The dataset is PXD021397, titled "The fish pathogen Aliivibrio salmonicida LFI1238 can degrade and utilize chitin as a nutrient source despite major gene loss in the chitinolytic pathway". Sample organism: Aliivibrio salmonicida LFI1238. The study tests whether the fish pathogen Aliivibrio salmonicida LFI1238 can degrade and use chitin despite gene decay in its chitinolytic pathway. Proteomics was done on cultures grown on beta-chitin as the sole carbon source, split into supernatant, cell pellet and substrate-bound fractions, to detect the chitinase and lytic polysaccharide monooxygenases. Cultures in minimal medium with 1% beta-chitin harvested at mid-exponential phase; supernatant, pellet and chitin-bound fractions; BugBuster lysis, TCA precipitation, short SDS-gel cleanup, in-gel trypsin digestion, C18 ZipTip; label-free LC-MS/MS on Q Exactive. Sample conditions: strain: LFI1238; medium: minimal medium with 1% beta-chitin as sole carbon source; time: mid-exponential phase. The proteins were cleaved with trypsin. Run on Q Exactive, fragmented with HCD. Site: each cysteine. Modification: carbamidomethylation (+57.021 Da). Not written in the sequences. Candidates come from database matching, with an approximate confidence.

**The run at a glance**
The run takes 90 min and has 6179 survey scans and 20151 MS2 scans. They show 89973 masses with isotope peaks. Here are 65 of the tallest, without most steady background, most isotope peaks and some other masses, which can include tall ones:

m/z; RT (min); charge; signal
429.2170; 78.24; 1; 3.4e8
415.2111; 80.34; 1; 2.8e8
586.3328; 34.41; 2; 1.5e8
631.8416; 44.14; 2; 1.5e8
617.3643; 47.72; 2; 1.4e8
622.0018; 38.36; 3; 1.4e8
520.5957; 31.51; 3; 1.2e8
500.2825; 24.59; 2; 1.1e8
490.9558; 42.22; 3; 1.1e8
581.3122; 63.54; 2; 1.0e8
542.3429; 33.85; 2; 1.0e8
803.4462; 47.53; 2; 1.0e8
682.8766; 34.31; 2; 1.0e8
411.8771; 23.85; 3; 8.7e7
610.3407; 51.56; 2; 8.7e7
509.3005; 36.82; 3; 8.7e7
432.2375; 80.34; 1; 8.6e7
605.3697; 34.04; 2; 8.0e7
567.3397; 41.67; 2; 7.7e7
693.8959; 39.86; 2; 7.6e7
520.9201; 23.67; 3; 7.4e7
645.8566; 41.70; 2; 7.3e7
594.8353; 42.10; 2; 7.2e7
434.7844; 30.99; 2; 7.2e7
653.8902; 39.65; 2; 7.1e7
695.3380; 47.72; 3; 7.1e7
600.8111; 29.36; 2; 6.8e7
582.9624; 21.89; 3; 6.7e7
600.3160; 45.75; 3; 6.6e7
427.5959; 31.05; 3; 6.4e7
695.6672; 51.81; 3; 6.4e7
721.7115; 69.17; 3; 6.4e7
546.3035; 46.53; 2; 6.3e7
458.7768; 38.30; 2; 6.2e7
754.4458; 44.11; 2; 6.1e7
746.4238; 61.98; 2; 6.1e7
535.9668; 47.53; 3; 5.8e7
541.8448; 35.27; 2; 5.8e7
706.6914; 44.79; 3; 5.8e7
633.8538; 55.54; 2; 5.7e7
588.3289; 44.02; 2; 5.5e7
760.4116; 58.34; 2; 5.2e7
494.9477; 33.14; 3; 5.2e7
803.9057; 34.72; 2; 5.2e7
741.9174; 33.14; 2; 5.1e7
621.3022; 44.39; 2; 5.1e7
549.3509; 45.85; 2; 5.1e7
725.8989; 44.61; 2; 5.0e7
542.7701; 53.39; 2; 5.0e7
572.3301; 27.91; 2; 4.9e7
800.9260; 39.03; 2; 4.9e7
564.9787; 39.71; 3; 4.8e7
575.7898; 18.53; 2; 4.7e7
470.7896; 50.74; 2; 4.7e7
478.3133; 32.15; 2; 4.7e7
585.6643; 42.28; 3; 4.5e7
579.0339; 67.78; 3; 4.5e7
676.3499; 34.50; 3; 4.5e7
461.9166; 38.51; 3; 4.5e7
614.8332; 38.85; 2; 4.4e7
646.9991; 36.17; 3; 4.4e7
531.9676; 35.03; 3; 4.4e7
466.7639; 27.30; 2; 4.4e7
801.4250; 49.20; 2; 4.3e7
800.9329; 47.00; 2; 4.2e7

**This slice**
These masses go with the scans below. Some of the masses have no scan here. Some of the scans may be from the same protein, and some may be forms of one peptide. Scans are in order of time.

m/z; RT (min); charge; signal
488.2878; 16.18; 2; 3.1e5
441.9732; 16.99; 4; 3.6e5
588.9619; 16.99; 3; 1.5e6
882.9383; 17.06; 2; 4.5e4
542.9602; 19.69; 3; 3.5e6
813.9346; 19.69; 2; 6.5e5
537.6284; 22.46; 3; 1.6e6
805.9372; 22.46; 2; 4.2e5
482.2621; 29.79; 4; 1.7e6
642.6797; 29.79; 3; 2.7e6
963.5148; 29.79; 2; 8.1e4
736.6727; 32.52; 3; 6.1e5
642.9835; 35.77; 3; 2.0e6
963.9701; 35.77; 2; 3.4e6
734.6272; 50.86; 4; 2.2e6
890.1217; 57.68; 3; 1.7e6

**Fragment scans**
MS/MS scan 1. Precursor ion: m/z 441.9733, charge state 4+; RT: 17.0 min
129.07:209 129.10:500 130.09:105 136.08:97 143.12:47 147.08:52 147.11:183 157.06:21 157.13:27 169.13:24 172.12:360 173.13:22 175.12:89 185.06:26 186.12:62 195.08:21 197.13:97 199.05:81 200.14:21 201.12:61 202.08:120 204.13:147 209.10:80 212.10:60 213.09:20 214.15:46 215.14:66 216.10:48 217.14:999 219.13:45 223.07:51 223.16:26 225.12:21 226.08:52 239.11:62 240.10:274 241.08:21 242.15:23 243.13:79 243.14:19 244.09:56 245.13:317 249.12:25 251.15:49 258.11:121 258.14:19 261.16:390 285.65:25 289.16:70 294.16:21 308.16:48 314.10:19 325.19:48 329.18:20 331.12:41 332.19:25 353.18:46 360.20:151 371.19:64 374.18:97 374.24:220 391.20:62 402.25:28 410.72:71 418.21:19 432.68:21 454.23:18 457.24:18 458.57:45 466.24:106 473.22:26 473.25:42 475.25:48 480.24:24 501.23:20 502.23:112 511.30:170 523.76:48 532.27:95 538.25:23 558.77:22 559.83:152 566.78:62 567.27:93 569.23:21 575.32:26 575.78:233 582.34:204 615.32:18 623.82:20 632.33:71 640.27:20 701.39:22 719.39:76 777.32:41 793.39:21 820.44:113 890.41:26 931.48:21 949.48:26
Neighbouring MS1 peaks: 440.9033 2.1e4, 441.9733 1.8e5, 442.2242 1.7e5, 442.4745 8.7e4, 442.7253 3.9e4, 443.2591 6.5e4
Peak annotations: y1 at 147.11 | y2 at 204.13 | y3 at 261.16 | y4 at 374.24 | y5 at 511.30 | y6 at 582.34 | y7 at 719.39 | y7^2 at 360.20 | y8 at 820.44 | y8^2 at 410.72 | y9 at 949.48 | y9^2 at 475.25 | y10^2 at 532.27 | y11^2 at 575.78 | y12^2 at 632.33 | b2 at 245.13 | b3 at 374.18 | b4 at 502.23 | b5 at 615.32 | y1-18 at 129.10 | y1-17 at 130.09 | y2-18 at 186.12 | y3-18 at 243.14 | y9-18 at 931.48 | y9-18^2 at 466.24 | y10-17^2 at 523.76 | y11-18^2 at 566.78 | y11-17^2 at 567.27 | y12-17^2 at 623.82 | a2 at 217.14 | internal-IS-28 at 173.13 | internal-IS at 201.12 | internal-SN at 202.08 | internal-HA at 209.10 | internal-QI-28 at 214.15 | internal-IE-28 at 215.14 | internal-NE-28 at 216.10 | internal-HI-28 at 223.16 | internal-IE-18 at 225.12 | internal-NE-18 at 226.08 | internal-TH at 239.11 | internal-EQ-18 at 240.10 | internal-QI at 242.15 | internal-IE at 243.13 | internal-NE at 244.09 | internal-HI at 251.15 | internal-EQ at 258.11 | internal-QIS at 329.18 | internal-SNE at 331.12 | internal-IEQ-18 at 353.18 | internal-IEQ at 371.19
Putative peptide: MIEQISNETHAHIGGK 99%
Protein: Periplasmic solute binding protein (VSAL_I1972, B6EH75)

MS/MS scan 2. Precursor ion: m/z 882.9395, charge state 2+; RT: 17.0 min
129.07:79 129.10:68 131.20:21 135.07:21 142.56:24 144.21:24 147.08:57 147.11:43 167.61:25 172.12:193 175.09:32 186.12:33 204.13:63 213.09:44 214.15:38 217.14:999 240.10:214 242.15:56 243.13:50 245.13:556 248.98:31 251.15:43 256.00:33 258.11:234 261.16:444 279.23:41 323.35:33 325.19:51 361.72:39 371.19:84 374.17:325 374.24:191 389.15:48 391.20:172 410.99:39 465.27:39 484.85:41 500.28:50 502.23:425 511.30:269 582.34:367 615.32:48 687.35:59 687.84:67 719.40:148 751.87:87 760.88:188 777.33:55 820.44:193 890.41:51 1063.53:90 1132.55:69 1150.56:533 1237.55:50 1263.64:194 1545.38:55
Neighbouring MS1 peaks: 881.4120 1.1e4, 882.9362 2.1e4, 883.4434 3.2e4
Same neutral mass as scan 1, in a different charge state and at about the same time. Recurring here: that scan's y1, y2, y3, y4, y5, y6, y7 and y8.
Peak annotations: y1 at 147.11 | y2 at 204.13 | y3 at 261.16 | y4 at 374.24 | y5 at 511.30 | y6 at 582.34 | y7 at 719.40 | y8 at 820.44 | y10 at 1063.53 | y11 at 1150.56 | y12 at 1263.64 | y14^2 at 760.88 | b2 at 245.13 | b3 at 374.17 | b4 at 502.23 | b5 at 615.32 | y1-18 at 129.10 | y2-18 at 186.12 | y11-18 at 1132.55 | y13-18^2 at 687.35 | y13-17^2 at 687.84 | y14-18^2 at 751.87 | b11-17 at 1237.55 | a2 at 217.14 | internal-QI-28 at 214.15 | internal-EQ-18 at 240.10 | internal-QI at 242.15 | internal-IE at 243.13 | internal-HI at 251.15 | internal-EQ at 258.11 | internal-IEQ at 371.19
Putative peptide: MIEQISNETHAHIGGK 99%
Protein: Periplasmic solute binding protein (VSAL_I1972, B6EH75)

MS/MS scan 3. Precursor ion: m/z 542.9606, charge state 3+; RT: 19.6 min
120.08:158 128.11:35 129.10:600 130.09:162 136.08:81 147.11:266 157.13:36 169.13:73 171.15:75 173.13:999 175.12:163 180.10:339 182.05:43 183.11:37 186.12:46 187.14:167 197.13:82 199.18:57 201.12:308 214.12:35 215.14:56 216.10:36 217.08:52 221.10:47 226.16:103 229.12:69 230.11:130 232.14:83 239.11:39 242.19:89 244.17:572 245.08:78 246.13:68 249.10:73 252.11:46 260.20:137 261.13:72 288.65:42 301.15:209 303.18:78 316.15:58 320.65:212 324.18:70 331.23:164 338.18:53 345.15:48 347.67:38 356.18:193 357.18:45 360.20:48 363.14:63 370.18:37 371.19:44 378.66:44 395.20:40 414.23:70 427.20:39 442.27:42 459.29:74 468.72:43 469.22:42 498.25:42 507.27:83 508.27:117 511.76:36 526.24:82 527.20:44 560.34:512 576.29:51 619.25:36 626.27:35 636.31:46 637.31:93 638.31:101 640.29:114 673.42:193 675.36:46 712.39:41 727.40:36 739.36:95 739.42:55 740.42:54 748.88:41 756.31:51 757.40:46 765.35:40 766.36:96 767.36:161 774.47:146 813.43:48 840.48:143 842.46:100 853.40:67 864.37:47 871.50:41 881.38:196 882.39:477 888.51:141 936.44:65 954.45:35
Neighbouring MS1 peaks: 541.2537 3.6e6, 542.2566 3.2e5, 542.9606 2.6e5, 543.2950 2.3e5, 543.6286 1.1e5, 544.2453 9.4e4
Peak annotations: y1 at 147.11 | y2 at 260.20 | y3 at 331.23 | y4 at 459.29 | y5 at 560.34 | y6 at 673.42 | y7 at 774.47 | y8 at 888.51 | y13^2 at 757.40 | b2 at 261.13 | b4 at 526.24 | b5 at 640.29 | b5^2 at 320.65 | b6 at 739.36 | b6^2 at 370.18 | b7 at 853.40 | b7^2 at 427.20 | b8 at 954.45 | y1-18 at 129.10 | y1-17 at 130.09 | y2-18 at 242.19 | y4-17 at 442.27 | y8-17 at 871.50 | y12-17^2 at 675.36 | y13-17^2 at 748.88 | b2-64 at 197.13 | b5-64 at 576.29 | b8-18 at 936.44 | b8-18^2 at 468.72 | a4 at 498.25 | internal-TQA at 301.15 | internal-ITQA at 414.23 | internal-M[Oxidation]QHN at 527.20
Putative peptide: LM[Oxidation]QHNVNTITQALK 99%
Protein: Periplasmic solute binding protein (VSAL_I1972, B6EH75)

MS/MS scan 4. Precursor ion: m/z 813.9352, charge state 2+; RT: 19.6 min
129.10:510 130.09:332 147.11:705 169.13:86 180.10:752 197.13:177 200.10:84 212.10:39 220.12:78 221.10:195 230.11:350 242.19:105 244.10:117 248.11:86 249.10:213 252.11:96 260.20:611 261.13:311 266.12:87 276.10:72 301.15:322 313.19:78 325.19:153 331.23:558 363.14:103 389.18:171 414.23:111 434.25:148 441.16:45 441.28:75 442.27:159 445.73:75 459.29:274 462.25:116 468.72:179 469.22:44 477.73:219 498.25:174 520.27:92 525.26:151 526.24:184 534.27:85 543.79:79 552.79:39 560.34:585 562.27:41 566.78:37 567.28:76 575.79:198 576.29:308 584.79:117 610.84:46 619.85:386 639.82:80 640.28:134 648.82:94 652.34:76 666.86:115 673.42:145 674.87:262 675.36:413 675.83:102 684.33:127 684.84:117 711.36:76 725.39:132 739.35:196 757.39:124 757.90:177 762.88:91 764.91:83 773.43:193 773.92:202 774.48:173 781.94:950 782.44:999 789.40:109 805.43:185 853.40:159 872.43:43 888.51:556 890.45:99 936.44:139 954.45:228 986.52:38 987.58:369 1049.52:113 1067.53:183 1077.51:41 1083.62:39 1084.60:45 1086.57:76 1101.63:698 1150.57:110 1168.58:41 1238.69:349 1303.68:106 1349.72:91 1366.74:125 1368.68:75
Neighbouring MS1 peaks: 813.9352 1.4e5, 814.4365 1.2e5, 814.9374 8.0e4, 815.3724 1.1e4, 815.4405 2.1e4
The same neutral mass as scan 3, at another charge and at about the same time. Recurring here: that scan's y2, y3, y4, y5, y6, y7, y8 and y13^2.
Peak annotations: y1 at 147.11 | y2 at 260.20 | y3 at 331.23 | y4 at 459.29 | y5 at 560.34 | y6 at 673.42 | y7 at 774.48 | y8 at 888.51 | y9 at 987.58 | y10 at 1101.63 | y11 at 1238.69 | y11^2 at 619.85 | y12 at 1366.74 | y13^2 at 757.39 | b2 at 261.13 | b3 at 389.18 | b4 at 526.24 | b6 at 739.35 | b7 at 853.40 | b8 at 954.45 | b8^2 at 477.73 | b9 at 1067.53 | b9^2 at 534.27 | b10 at 1168.58 | b10^2 at 584.79 | b11^2 at 648.82 | y1-18 at 129.10 | y1-17 at 130.09 | y2-18 at 242.19 | y4-18 at 441.28 | y4-17 at 442.27 | y10-18 at 1083.62 | y10-17 at 1084.60 | y11-18^2 at 610.84 | y12-17 at 1349.72 | y12-18^2 at 674.87 | y12-17^2 at 675.36 | y13-64^2 at 725.39 | b2-64 at 197.13 | b3-64 at 325.19 | b4-64 at 462.25 | b5-64 at 576.29 | b7-64 at 789.40 | b8-64 at 890.45 | b8-18 at 936.44 | b8-18^2 at 468.72 | b8-17^2 at 469.22 | b9-18 at 1049.52 | b9-18^2 at 525.26 | b10-18 at 1150.57 | b10-18^2 at 575.79 | b11-18^2 at 639.82 | b12-64 at 1303.68 | b12-17^2 at 675.83 | a4 at 498.25 | a6 at 711.36 | prec-64^2 at 781.94 | prec-17^2 at 805.43 | internal-QA at 200.10 | internal-TQ-18 at 212.10 | internal-TQ at 230.11 | internal-HN at 252.11 | internal-QH at 266.12 | internal-M[Oxidation]Q at 276.10 | internal-TQA at 301.15 | internal-QAL at 313.19 | internal-ITQA at 414.23 | y13^2 M+1 at 757.90 | prec-64^2 M+1 at 782.44
Putative peptide: LM[Oxidation]QHNVNTITQALK 99%
Protein: Periplasmic solute binding protein (VSAL_I1972, B6EH75)

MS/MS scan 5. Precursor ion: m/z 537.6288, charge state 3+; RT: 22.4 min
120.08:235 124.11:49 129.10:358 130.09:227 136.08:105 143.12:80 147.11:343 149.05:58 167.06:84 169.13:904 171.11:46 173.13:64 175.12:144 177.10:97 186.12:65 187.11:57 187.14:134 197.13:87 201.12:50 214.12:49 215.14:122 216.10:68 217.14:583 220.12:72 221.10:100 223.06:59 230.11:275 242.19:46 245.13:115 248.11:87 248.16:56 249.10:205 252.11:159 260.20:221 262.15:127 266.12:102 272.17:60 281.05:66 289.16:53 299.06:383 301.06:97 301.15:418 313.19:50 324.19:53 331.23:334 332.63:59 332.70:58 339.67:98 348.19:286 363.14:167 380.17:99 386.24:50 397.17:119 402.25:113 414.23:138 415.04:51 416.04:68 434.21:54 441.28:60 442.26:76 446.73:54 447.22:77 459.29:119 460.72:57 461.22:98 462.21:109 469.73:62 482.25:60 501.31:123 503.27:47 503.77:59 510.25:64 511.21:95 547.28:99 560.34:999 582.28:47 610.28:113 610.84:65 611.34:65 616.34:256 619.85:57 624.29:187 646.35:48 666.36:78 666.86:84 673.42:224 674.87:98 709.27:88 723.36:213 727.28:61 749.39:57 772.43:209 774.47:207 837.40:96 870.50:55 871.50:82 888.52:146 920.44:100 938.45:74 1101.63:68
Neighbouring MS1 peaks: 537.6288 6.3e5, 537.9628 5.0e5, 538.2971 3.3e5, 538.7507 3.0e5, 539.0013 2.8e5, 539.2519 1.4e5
Compared with scan 4, this peptide measures about 15.99 Da lighter. Recurring here: scan 4's y3, y4, y5, y6, y7, y8, y10 and y11^2. Shifted by that mass: that scan's b2 to 245.13, b4 to 510.25, b6 to 723.36, b7 to 837.40, b8 to 938.45.
Peak annotations: y1 at 147.11 | y2 at 260.20 | y3 at 331.23 | y4 at 459.29 | y5 at 560.34 | y6 at 673.42 | y7 at 774.47 | y8 at 888.52 | y10 at 1101.63 | y11^2 at 619.85 | y13^2 at 749.39 | b2 at 245.13 | b4 at 510.25 | b5 at 624.29 | b6 at 723.36 | b7 at 837.40 | b8 at 938.45 | b8^2 at 469.73 | y1-18 at 129.10 | y1-17 at 130.09 | y2-18 at 242.19 | y4-18 at 441.28 | y4-17 at 442.26 | y8-18 at 870.50 | y8-17 at 871.50 | y11-18^2 at 610.84 | y12-18^2 at 674.87 | b8-18 at 920.44 | b8-18^2 at 460.72 | a2 at 217.14 | a4 at 482.25 | internal-TQA at 301.15 | internal-QAL at 313.19 | internal-QHN at 380.17 | internal-MQH at 397.17 | internal-ITQA at 414.23 | internal-MQHN at 511.21 | y11-18^2 M+1 at 611.34
Putative peptide: LMQHNVNTITQALK 99%
Protein: Periplasmic solute binding protein (VSAL_I1972, B6EH75)
Looks chimeric with: EM[Oxidation]AHQNIGVDVLNR, 3+, precursor 537.94. Ions: y1 at 175.12 | y2 at 289.16 | y3 at 402.25 | y4 at 501.31 | y5 at 616.34 | b6 at 727.28 | y7 at 772.43

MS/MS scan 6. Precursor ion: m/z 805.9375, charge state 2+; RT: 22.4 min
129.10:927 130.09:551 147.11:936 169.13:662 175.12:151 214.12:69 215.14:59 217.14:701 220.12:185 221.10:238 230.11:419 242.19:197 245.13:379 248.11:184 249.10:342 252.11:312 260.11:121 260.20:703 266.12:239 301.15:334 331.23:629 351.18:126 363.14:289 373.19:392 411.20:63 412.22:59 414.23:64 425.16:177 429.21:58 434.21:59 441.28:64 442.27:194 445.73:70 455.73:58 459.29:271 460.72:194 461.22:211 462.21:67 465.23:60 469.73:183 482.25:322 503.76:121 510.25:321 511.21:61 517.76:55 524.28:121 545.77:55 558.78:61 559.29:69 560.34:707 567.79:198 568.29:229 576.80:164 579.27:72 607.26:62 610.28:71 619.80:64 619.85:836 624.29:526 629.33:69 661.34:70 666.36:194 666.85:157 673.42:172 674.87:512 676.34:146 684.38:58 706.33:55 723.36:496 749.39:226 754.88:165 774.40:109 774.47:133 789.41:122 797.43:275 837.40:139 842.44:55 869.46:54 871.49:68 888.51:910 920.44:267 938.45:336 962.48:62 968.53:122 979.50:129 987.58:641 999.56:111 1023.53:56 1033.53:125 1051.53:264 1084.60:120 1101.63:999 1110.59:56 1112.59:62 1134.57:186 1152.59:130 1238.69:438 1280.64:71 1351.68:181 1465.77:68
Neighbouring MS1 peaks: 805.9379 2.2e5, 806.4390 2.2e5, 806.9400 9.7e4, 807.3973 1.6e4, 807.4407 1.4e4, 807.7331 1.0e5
The same neutral mass as scan 5, in a different charge state and at about the same time. The peaks in common include scan 5's y4, y5, y6, y7, y8, y10, y11^2 and y13^2.
Peak annotations: y1 at 147.11 | y2 at 260.20 | y3 at 331.23 | y4 at 459.29 | y5 at 560.34 | y6 at 673.42 | y7 at 774.47 | y8 at 888.51 | y9 at 987.58 | y10 at 1101.63 | y11 at 1238.69 | y11^2 at 619.85 | y13^2 at 749.39 | b2 at 245.13 | b3 at 373.19 | b4 at 510.25 | b5 at 624.29 | b6 at 723.36 | b7 at 837.40 | b8 at 938.45 | b8^2 at 469.73 | b9 at 1051.53 | b10 at 1152.59 | b10^2 at 576.80 | b11 at 1280.64 | b12 at 1351.68 | b12^2 at 676.34 | y1-18 at 129.10 | y1-17 at 130.09 | y2-18 at 242.19 | y4-18 at 441.28 | y4-17 at 442.27 | y8-17 at 871.49 | y10-17 at 1084.60 | y12-18^2 at 674.87 | b5-17 at 607.26 | b6-17 at 706.33 | b8-18 at 920.44 | b8-18^2 at 460.72 | b8-17^2 at 461.22 | b9-18 at 1033.53 | b10-18 at 1134.57 | b10-18^2 at 567.79 | a2 at 217.14 | a4 at 482.25 | prec-17^2 at 797.43 | internal-NV at 214.12 | internal-TI at 215.14 | internal-TQ at 230.11 | internal-HN at 252.11 | internal-MQ at 260.11 | internal-QH at 266.12 | internal-TQA at 301.15 | internal-HNV at 351.18 | internal-ITQA at 414.23 | internal-NVNT at 429.21 | internal-MQHN at 511.21 | b10-18^2 M+1 at 568.29
Putative peptide: LMQHNVNTITQALK 99%
Protein: Periplasmic solute binding protein (VSAL_I1972, B6EH75)

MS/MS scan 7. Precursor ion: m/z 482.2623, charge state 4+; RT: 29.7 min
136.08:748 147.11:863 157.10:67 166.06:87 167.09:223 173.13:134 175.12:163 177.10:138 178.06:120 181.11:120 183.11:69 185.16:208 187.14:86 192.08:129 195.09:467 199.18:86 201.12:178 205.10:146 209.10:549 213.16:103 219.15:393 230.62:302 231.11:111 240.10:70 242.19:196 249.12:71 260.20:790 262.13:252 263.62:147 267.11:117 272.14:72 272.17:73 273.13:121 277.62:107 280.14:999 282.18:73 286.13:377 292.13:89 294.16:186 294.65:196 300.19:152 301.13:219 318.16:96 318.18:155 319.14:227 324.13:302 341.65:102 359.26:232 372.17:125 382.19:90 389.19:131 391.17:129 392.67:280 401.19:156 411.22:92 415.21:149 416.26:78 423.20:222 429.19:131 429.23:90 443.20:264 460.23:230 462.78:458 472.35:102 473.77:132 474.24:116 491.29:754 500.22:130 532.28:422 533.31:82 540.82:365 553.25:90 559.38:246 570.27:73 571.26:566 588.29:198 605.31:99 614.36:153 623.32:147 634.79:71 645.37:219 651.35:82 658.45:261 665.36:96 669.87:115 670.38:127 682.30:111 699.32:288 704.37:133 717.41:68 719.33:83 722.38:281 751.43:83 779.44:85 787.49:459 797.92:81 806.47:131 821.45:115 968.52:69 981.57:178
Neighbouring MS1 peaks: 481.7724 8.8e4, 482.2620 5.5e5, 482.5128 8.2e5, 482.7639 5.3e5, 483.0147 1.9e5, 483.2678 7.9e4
Peak annotations: y1 at 147.11 | y2 at 260.20 | y3 at 359.26 | y4 at 472.35 | y5 at 559.38 | y6 at 658.45 | y7 at 787.49 | y8^2 at 462.78 | y9 at 981.57 | y9^2 at 491.29 | y10^2 at 540.82 | y11^2 at 614.36 | b3 at 280.14 | b4 at 443.20 | b5 at 571.26 | b5^2 at 286.13 | b6 at 699.32 | b10^2 at 570.27 | b11^2 at 634.79 | y2-18 at 242.19 | y12-17^2 at 669.87 | b3-18 at 262.13 | b5-18 at 553.25 | b5-17^2 at 277.62 | b6-17 at 682.30 | b6-17^2 at 341.65 | b13-17^2 at 719.33 | a4 at 415.21 | internal-VG at 157.10 | internal-GH-28 at 167.09 | internal-SL-28 at 173.13 | internal-AH-28 at 181.11 | internal-SL-18 at 183.11 | internal-LV-28 at 185.16 | internal-GH at 195.09 | internal-SL at 201.12 | internal-AH at 209.10 | internal-LV at 213.16 | internal-HE at 267.11 | internal-HY-28 at 273.13 | internal-VSL-18 at 282.18 | internal-YQ at 292.13 | internal-VGH at 294.16 | internal-VSL at 300.19 | internal-HY at 301.13 | internal-GHE at 324.13 | internal-AHY at 372.17 | internal-VGHE at 423.20 | internal-HYQ at 429.19 | internal-EVSL at 429.23 | internal-AHYQ at 500.22 | Imm-Y at 136.08 | y12-17^2 M+1 at 670.38
Putative peptide: AAHYQQFVGHEVSLVLK 98%
Protein: Ribosome maturation factor RimP (rimP, B6ENE0)

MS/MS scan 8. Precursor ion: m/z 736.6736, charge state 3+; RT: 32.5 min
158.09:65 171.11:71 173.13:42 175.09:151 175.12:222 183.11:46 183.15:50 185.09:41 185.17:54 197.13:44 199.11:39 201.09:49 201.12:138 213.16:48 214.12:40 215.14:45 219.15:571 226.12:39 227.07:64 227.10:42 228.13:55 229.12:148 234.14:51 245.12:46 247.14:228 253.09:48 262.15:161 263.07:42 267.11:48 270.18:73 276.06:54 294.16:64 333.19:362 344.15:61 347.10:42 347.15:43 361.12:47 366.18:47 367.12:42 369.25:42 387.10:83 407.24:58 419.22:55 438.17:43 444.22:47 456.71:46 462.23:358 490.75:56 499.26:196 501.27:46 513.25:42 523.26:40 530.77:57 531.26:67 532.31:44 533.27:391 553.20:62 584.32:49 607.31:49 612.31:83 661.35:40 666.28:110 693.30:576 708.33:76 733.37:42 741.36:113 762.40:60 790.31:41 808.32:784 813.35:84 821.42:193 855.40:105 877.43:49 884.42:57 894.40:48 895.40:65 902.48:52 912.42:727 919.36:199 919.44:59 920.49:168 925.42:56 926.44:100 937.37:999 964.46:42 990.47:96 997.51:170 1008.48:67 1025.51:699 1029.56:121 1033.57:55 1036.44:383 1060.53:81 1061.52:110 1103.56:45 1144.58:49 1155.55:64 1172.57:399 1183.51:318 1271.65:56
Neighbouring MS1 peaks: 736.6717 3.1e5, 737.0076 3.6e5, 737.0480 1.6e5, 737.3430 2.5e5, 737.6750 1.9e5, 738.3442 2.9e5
Peak annotations: y1 at 175.12 | y2 at 262.15 | y3 at 333.19 | y4 at 462.23 | y5 at 533.27 | y6 at 693.30 | y6^2 at 347.15 | y7 at 808.32 | y8 at 937.37 | y9 at 1036.44 | y10 at 1183.51 | b2 at 247.14 | b5 at 612.31 | b6 at 741.36 | b7 at 855.40 | b8 at 912.42 | b8^2 at 456.71 | b9 at 1025.51 | b9^2 at 513.25 | b10 at 1172.57 | b11 at 1271.65 | y1-17 at 158.09 | y2-17 at 245.12 | y4-18 at 444.22 | y7-18 at 790.31 | y8-18 at 919.36 | b8-18 at 894.40 | b8-17 at 895.40 | b9-17 at 1008.48 | b10-17 at 1155.55 | a2 at 219.15 | a5 at 584.32 | a8 at 884.42 | a9 at 997.51 | a10 at 1144.58 | internal-GI at 171.11 | internal-AE at 201.09 | internal-ID-28 at 201.12 | internal-ID at 229.12 | internal-DH at 253.09 | internal-HE at 267.11 | internal-DC at 276.06 | internal-VED at 344.15 | internal-DCA at 347.10 | internal-CAE at 361.12 | internal-IDH at 366.18 | internal-HENG at 438.17
Putative peptide: VFIDHENGIFVEDCAEASR 99%
Protein: Ribosome maturation factor RimP (rimP, B6ENE0)

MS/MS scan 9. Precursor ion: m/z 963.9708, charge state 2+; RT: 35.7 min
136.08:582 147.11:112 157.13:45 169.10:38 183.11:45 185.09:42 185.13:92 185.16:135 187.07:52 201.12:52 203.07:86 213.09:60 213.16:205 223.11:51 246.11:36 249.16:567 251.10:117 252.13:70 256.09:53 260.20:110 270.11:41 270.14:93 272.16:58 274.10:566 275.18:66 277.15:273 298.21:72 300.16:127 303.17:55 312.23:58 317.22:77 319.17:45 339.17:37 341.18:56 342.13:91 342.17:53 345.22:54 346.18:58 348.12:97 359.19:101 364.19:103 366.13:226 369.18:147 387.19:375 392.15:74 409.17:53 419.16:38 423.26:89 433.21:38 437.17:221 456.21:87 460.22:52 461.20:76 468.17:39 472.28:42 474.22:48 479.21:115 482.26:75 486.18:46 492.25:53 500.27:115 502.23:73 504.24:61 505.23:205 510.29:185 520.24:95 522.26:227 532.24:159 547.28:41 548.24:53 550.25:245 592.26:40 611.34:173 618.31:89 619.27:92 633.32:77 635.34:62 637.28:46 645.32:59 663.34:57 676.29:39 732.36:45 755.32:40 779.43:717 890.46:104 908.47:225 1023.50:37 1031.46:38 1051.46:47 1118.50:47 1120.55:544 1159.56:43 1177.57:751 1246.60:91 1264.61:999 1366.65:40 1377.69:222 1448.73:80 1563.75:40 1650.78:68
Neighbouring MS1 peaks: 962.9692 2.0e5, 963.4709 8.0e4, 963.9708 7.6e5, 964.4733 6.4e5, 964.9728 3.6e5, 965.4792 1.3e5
Peak annotations: y1 at 147.11 | y2 at 260.20 | y3 at 423.26 | y4 at 510.29 | y5 at 611.34 | y7 at 779.43 | y8 at 908.47 | y9 at 1023.50 | y10 at 1120.55 | y11 at 1177.57 | y12 at 1264.61 | y13 at 1377.69 | y14 at 1448.73 | y15 at 1563.75 | y16 at 1650.78 | b2 at 277.15 | b3 at 364.19 | b4 at 479.21 | b5 at 550.25 | b6 at 663.34 | y8-18 at 890.46 | y11-18 at 1159.56 | y12-18 at 1246.60 | b3-18 at 346.18 | b4-18 at 461.20 | b5-18 at 532.24 | b6-18 at 645.32 | b7-18 at 732.36 | a2 at 249.16 | a5 at 522.26 | a6 at 635.34 | internal-AL-28 at 157.13 | internal-PA at 169.10 | internal-LS-18 at 183.11 | internal-PD-28 at 185.09 | internal-AL at 185.13 | internal-DA at 187.07 | internal-LS at 201.12 | internal-SD at 203.07 | internal-PD at 213.09 | internal-YS-28 at 223.11 | internal-YS at 251.10 | internal-PAT-18 at 252.13 | internal-SDA-18 at 256.09 | internal-GPD at 270.11 | internal-PAT at 270.14 | internal-ALS at 272.16 | internal-SDA at 274.10 | internal-DAL at 300.16 | internal-PDE at 342.13 | internal-YSD-18 at 348.12 | internal-YSD at 366.13 | internal-SDAL at 387.19 | internal-YSDA at 437.17 | internal-PATSY at 520.24 | internal-PATSYI at 633.32 | Imm-Y at 136.08
Putative peptide: LYSDALSGPDEPATSYIK 99%
Protein: Periplasmic solute binding protein (VSAL_I1972, B6EH75)

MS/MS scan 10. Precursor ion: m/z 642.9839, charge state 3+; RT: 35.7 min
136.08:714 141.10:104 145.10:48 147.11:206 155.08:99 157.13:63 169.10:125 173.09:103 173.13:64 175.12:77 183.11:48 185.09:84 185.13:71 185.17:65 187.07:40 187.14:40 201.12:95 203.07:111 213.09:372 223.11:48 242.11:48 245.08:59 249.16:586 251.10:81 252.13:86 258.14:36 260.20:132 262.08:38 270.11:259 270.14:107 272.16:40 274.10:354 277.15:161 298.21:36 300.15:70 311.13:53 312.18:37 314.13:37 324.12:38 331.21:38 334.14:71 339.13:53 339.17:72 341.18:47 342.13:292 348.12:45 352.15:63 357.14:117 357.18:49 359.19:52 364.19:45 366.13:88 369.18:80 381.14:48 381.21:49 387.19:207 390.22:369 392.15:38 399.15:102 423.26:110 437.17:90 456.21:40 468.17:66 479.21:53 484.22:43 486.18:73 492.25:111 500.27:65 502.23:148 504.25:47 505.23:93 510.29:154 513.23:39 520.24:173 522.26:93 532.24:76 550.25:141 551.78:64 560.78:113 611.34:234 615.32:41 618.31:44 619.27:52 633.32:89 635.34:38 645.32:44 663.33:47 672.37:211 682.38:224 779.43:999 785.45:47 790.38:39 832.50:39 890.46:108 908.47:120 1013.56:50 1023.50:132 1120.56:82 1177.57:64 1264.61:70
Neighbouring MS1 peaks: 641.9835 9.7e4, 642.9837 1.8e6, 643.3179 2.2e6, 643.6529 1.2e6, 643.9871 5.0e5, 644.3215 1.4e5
The same neutral mass as scan 9, in a different charge state and at about the same time. Shared peaks include that scan's y4, y5, y7, y8, y9, y10, y11 and y12.
Peak annotations: y1 at 147.11 | y2 at 260.20 | y3 at 423.26 | y4 at 510.29 | y5 at 611.34 | y6 at 682.38 | y7 at 779.43 | y7^2 at 390.22 | y8 at 908.47 | y9 at 1023.50 | y10 at 1120.56 | y10^2 at 560.78 | y11 at 1177.57 | y12 at 1264.61 | b2 at 277.15 | b3 at 364.19 | b4 at 479.21 | b5 at 550.25 | b6 at 663.33 | y7-18^2 at 381.21 | y8-18 at 890.46 | y10-18^2 at 551.78 | b5-18 at 532.24 | b6-18 at 645.32 | a2 at 249.16 | a5 at 522.26 | a6 at 635.34 | internal-PA-28 at 141.10 | internal-GP at 155.08 | internal-AL-28 at 157.13 | internal-PA at 169.10 | internal-LS-28 at 173.13 | internal-LS-18 at 183.11 | internal-PD-28 at 185.09 | internal-AL at 185.13 | internal-DA at 187.07 | internal-LS at 201.12 | internal-SD at 203.07 | internal-PD at 213.09 | internal-YS-28 at 223.11 | internal-SGP at 242.11 | internal-DE at 245.08 | internal-YS at 251.10 | internal-PAT-18 at 252.13 | internal-LSG at 258.14 | internal-GPD at 270.11 | internal-PAT at 270.14 | internal-SDA at 274.10 | internal-DAL at 300.15 | internal-PDE-18 at 324.12 | internal-TSY-18 at 334.14 | internal-PDE at 342.13 | internal-YSD-18 at 348.12 | internal-TSY at 352.15 | internal-SGPD at 357.14 | internal-PATS at 357.18 | internal-YSD at 366.13 | internal-GPDE at 399.15 | internal-YSDA at 437.17 | internal-PATSY at 520.24 | internal-PATSYI at 633.32 | Imm-Y at 136.08
Putative peptide: LYSDALSGPDEPATSYIK 99%
Protein: Periplasmic solute binding protein (VSAL_I1972, B6EH75)
Looks chimeric with: TAVDLLPETVAR, 2+, precursor 642.86. Ions: b2 at 173.09 | y1 at 175.12 | b3 at 272.16 | b4 at 387.19 | b5 at 500.27 | y6 at 672.37 | y7 at 785.45 | y9 at 1013.56

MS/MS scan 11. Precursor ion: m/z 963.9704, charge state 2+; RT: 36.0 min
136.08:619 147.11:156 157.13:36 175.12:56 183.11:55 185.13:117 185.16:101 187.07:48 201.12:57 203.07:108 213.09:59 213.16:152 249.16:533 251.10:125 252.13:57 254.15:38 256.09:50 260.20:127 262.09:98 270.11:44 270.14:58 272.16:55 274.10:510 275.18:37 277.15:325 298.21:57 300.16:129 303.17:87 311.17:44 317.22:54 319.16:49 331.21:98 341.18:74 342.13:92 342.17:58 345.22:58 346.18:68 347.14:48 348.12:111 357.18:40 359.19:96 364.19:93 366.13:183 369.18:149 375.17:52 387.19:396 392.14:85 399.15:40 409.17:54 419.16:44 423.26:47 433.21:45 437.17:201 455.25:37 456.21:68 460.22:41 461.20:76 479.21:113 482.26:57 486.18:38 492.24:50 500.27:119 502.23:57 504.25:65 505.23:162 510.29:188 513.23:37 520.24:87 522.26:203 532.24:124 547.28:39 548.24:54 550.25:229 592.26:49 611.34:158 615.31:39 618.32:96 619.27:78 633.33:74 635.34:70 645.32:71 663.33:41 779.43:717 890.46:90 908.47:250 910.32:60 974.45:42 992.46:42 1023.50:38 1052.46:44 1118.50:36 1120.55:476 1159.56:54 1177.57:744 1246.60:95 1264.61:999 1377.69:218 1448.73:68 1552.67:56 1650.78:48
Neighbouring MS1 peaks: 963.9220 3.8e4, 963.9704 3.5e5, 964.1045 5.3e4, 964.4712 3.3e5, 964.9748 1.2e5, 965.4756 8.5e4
Same precursor as scan 9 and at about the same time. Shared peaks include that scan's y8, y9, y10, y11, y12, y13, y14 and y16.
Peak annotations: y1 at 147.11 | y2 at 260.20 | y3 at 423.26 | y4 at 510.29 | y5 at 611.34 | y7 at 779.43 | y8 at 908.47 | y9 at 1023.50 | y10 at 1120.55 | y11 at 1177.57 | y12 at 1264.61 | y13 at 1377.69 | y14 at 1448.73 | y16 at 1650.78 | b2 at 277.15 | b3 at 364.19 | b4 at 479.21 | b5 at 550.25 | b6 at 663.33 | y8-18 at 890.46 | y11-18 at 1159.56 | y12-18 at 1246.60 | b3-18 at 346.18 | b4-18 at 461.20 | b5-18 at 532.24 | b6-18 at 645.32 | a2 at 249.16 | a5 at 522.26 | a6 at 635.34 | internal-AL-28 at 157.13 | internal-LS-18 at 183.11 | internal-AL at 185.13 | internal-DA at 187.07 | internal-LS at 201.12 | internal-SD at 203.07 | internal-PD at 213.09 | internal-YS at 251.10 | internal-PAT-18 at 252.13 | internal-ALS-18 at 254.15 | internal-SDA-18 at 256.09 | internal-GPD at 270.11 | internal-PAT at 270.14 | internal-ALS at 272.16 | internal-SDA at 274.10 | internal-DAL at 300.16 | internal-PDE at 342.13 | internal-YSD-18 at 348.12 | internal-PATS at 357.18 | internal-YSD at 366.13 | internal-SDAL at 387.19 | internal-GPDE at 399.15 | internal-YSDA at 437.17 | internal-PATSY at 520.24 | internal-PATSYI at 633.33 | Imm-Y at 136.08
Putative peptide: LYSDALSGPDEPATSYIK 99%
Protein: Periplasmic solute binding protein (VSAL_I1972, B6EH75)

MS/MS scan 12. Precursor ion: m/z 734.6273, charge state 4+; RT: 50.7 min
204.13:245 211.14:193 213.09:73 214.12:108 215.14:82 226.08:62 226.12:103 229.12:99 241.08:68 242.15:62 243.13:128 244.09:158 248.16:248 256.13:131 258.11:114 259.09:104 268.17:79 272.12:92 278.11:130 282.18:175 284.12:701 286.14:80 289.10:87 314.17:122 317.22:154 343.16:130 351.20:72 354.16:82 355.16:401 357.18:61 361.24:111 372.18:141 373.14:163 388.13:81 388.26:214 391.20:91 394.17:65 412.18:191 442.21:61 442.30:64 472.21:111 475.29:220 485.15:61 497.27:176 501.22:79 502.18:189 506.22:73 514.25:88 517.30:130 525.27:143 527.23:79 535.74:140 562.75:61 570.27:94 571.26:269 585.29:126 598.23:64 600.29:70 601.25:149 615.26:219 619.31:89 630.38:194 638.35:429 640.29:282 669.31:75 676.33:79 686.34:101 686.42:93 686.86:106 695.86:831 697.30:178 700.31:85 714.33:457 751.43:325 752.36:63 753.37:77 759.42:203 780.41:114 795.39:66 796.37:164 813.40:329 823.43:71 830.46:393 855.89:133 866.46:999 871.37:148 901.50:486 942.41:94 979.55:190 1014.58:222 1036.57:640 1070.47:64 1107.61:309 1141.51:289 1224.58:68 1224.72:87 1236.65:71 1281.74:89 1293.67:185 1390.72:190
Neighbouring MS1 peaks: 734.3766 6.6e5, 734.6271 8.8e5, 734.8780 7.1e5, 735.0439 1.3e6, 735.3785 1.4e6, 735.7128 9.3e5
Peak annotations: none
Putative peptide: none found

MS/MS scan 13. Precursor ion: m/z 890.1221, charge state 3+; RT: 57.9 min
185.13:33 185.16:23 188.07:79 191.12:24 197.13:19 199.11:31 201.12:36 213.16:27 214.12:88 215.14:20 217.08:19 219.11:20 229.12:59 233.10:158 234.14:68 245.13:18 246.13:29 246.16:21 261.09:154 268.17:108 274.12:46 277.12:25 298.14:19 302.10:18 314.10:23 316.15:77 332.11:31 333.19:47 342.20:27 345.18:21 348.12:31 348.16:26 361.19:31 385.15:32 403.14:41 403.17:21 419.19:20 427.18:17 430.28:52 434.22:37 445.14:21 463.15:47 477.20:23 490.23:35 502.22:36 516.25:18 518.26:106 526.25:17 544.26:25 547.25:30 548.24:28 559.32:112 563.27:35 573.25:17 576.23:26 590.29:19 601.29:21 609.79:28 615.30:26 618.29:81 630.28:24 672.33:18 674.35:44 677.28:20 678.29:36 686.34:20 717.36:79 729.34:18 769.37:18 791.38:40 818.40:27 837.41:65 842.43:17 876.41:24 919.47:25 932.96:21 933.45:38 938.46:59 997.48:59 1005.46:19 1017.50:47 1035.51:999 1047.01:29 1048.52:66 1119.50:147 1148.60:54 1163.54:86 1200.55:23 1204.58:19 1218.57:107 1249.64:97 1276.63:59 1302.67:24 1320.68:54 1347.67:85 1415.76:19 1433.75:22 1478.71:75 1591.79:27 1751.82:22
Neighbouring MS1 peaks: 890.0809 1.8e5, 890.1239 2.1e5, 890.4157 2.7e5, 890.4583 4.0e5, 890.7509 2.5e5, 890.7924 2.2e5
Peak annotations: none
Putative peptide: no confident match
Some peaks fit a peptide that may have been co-isolated: MESDLVELCLMAIDEKLDEAESK, 3+, precursor 890.08. Ions: y2 at 234.14 | b2 at 261.09 | b3 at 348.12 | y4 at 434.22 | b4 at 463.15 | y5 at 563.27 | b5 at 576.23 | y6 at 678.29 | y7 at 791.38 | y8 at 919.47 | y9 at 1048.52 | y10 at 1163.54 | y11 at 1276.63 | y12 at 1347.67 | y13 at 1478.71 | y14 at 1591.79 | y15 at 1751.82

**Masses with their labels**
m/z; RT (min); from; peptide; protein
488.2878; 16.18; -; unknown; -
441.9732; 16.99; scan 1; MIEQISNETHAHIGGK; Periplasmic solute binding protein (B6EH75)
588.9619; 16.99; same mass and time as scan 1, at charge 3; MIEQISNETHAHIGGK; Periplasmic solute binding protein (B6EH75)
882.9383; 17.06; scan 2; MIEQISNETHAHIGGK; Periplasmic solute binding protein (B6EH75)
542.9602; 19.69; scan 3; LM[Oxidation]QHNVNTITQALK; Periplasmic solute binding protein (B6EH75)
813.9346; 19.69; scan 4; LM[Oxidation]QHNVNTITQALK; Periplasmic solute binding protein (B6EH75)
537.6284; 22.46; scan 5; LMQHNVNTITQALK; Periplasmic solute binding protein (B6EH75)
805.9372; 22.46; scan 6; LMQHNVNTITQALK; Periplasmic solute binding protein (B6EH75)
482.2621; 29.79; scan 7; AAHYQQFVGHEVSLVLK; rimP
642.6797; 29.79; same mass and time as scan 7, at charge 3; AAHYQQFVGHEVSLVLK; rimP
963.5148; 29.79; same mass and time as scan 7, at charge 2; AAHYQQFVGHEVSLVLK; rimP
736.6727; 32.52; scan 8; VFIDHENGIFVEDCAEASR; rimP
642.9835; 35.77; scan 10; LYSDALSGPDEPATSYIK; Periplasmic solute binding protein (B6EH75)
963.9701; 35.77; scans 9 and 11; LYSDALSGPDEPATSYIK; Periplasmic solute binding protein (B6EH75)
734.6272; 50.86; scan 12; unknown; -
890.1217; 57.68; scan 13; unknown; -

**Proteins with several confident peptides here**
- Scans 1, 2, 3, 4, 5, 6, 9, 10 and 11: 3 peptides of Periplasmic solute binding protein (VSAL_I1972, B6EH75). These scans cover residues 256-303 of its 303 residues.
- Scans 7 and 8: 2 peptides of Ribosome maturation factor RimP (rimP, B6ENE0). These scans cover residues 39-57 and 89-105 of its 151 residues.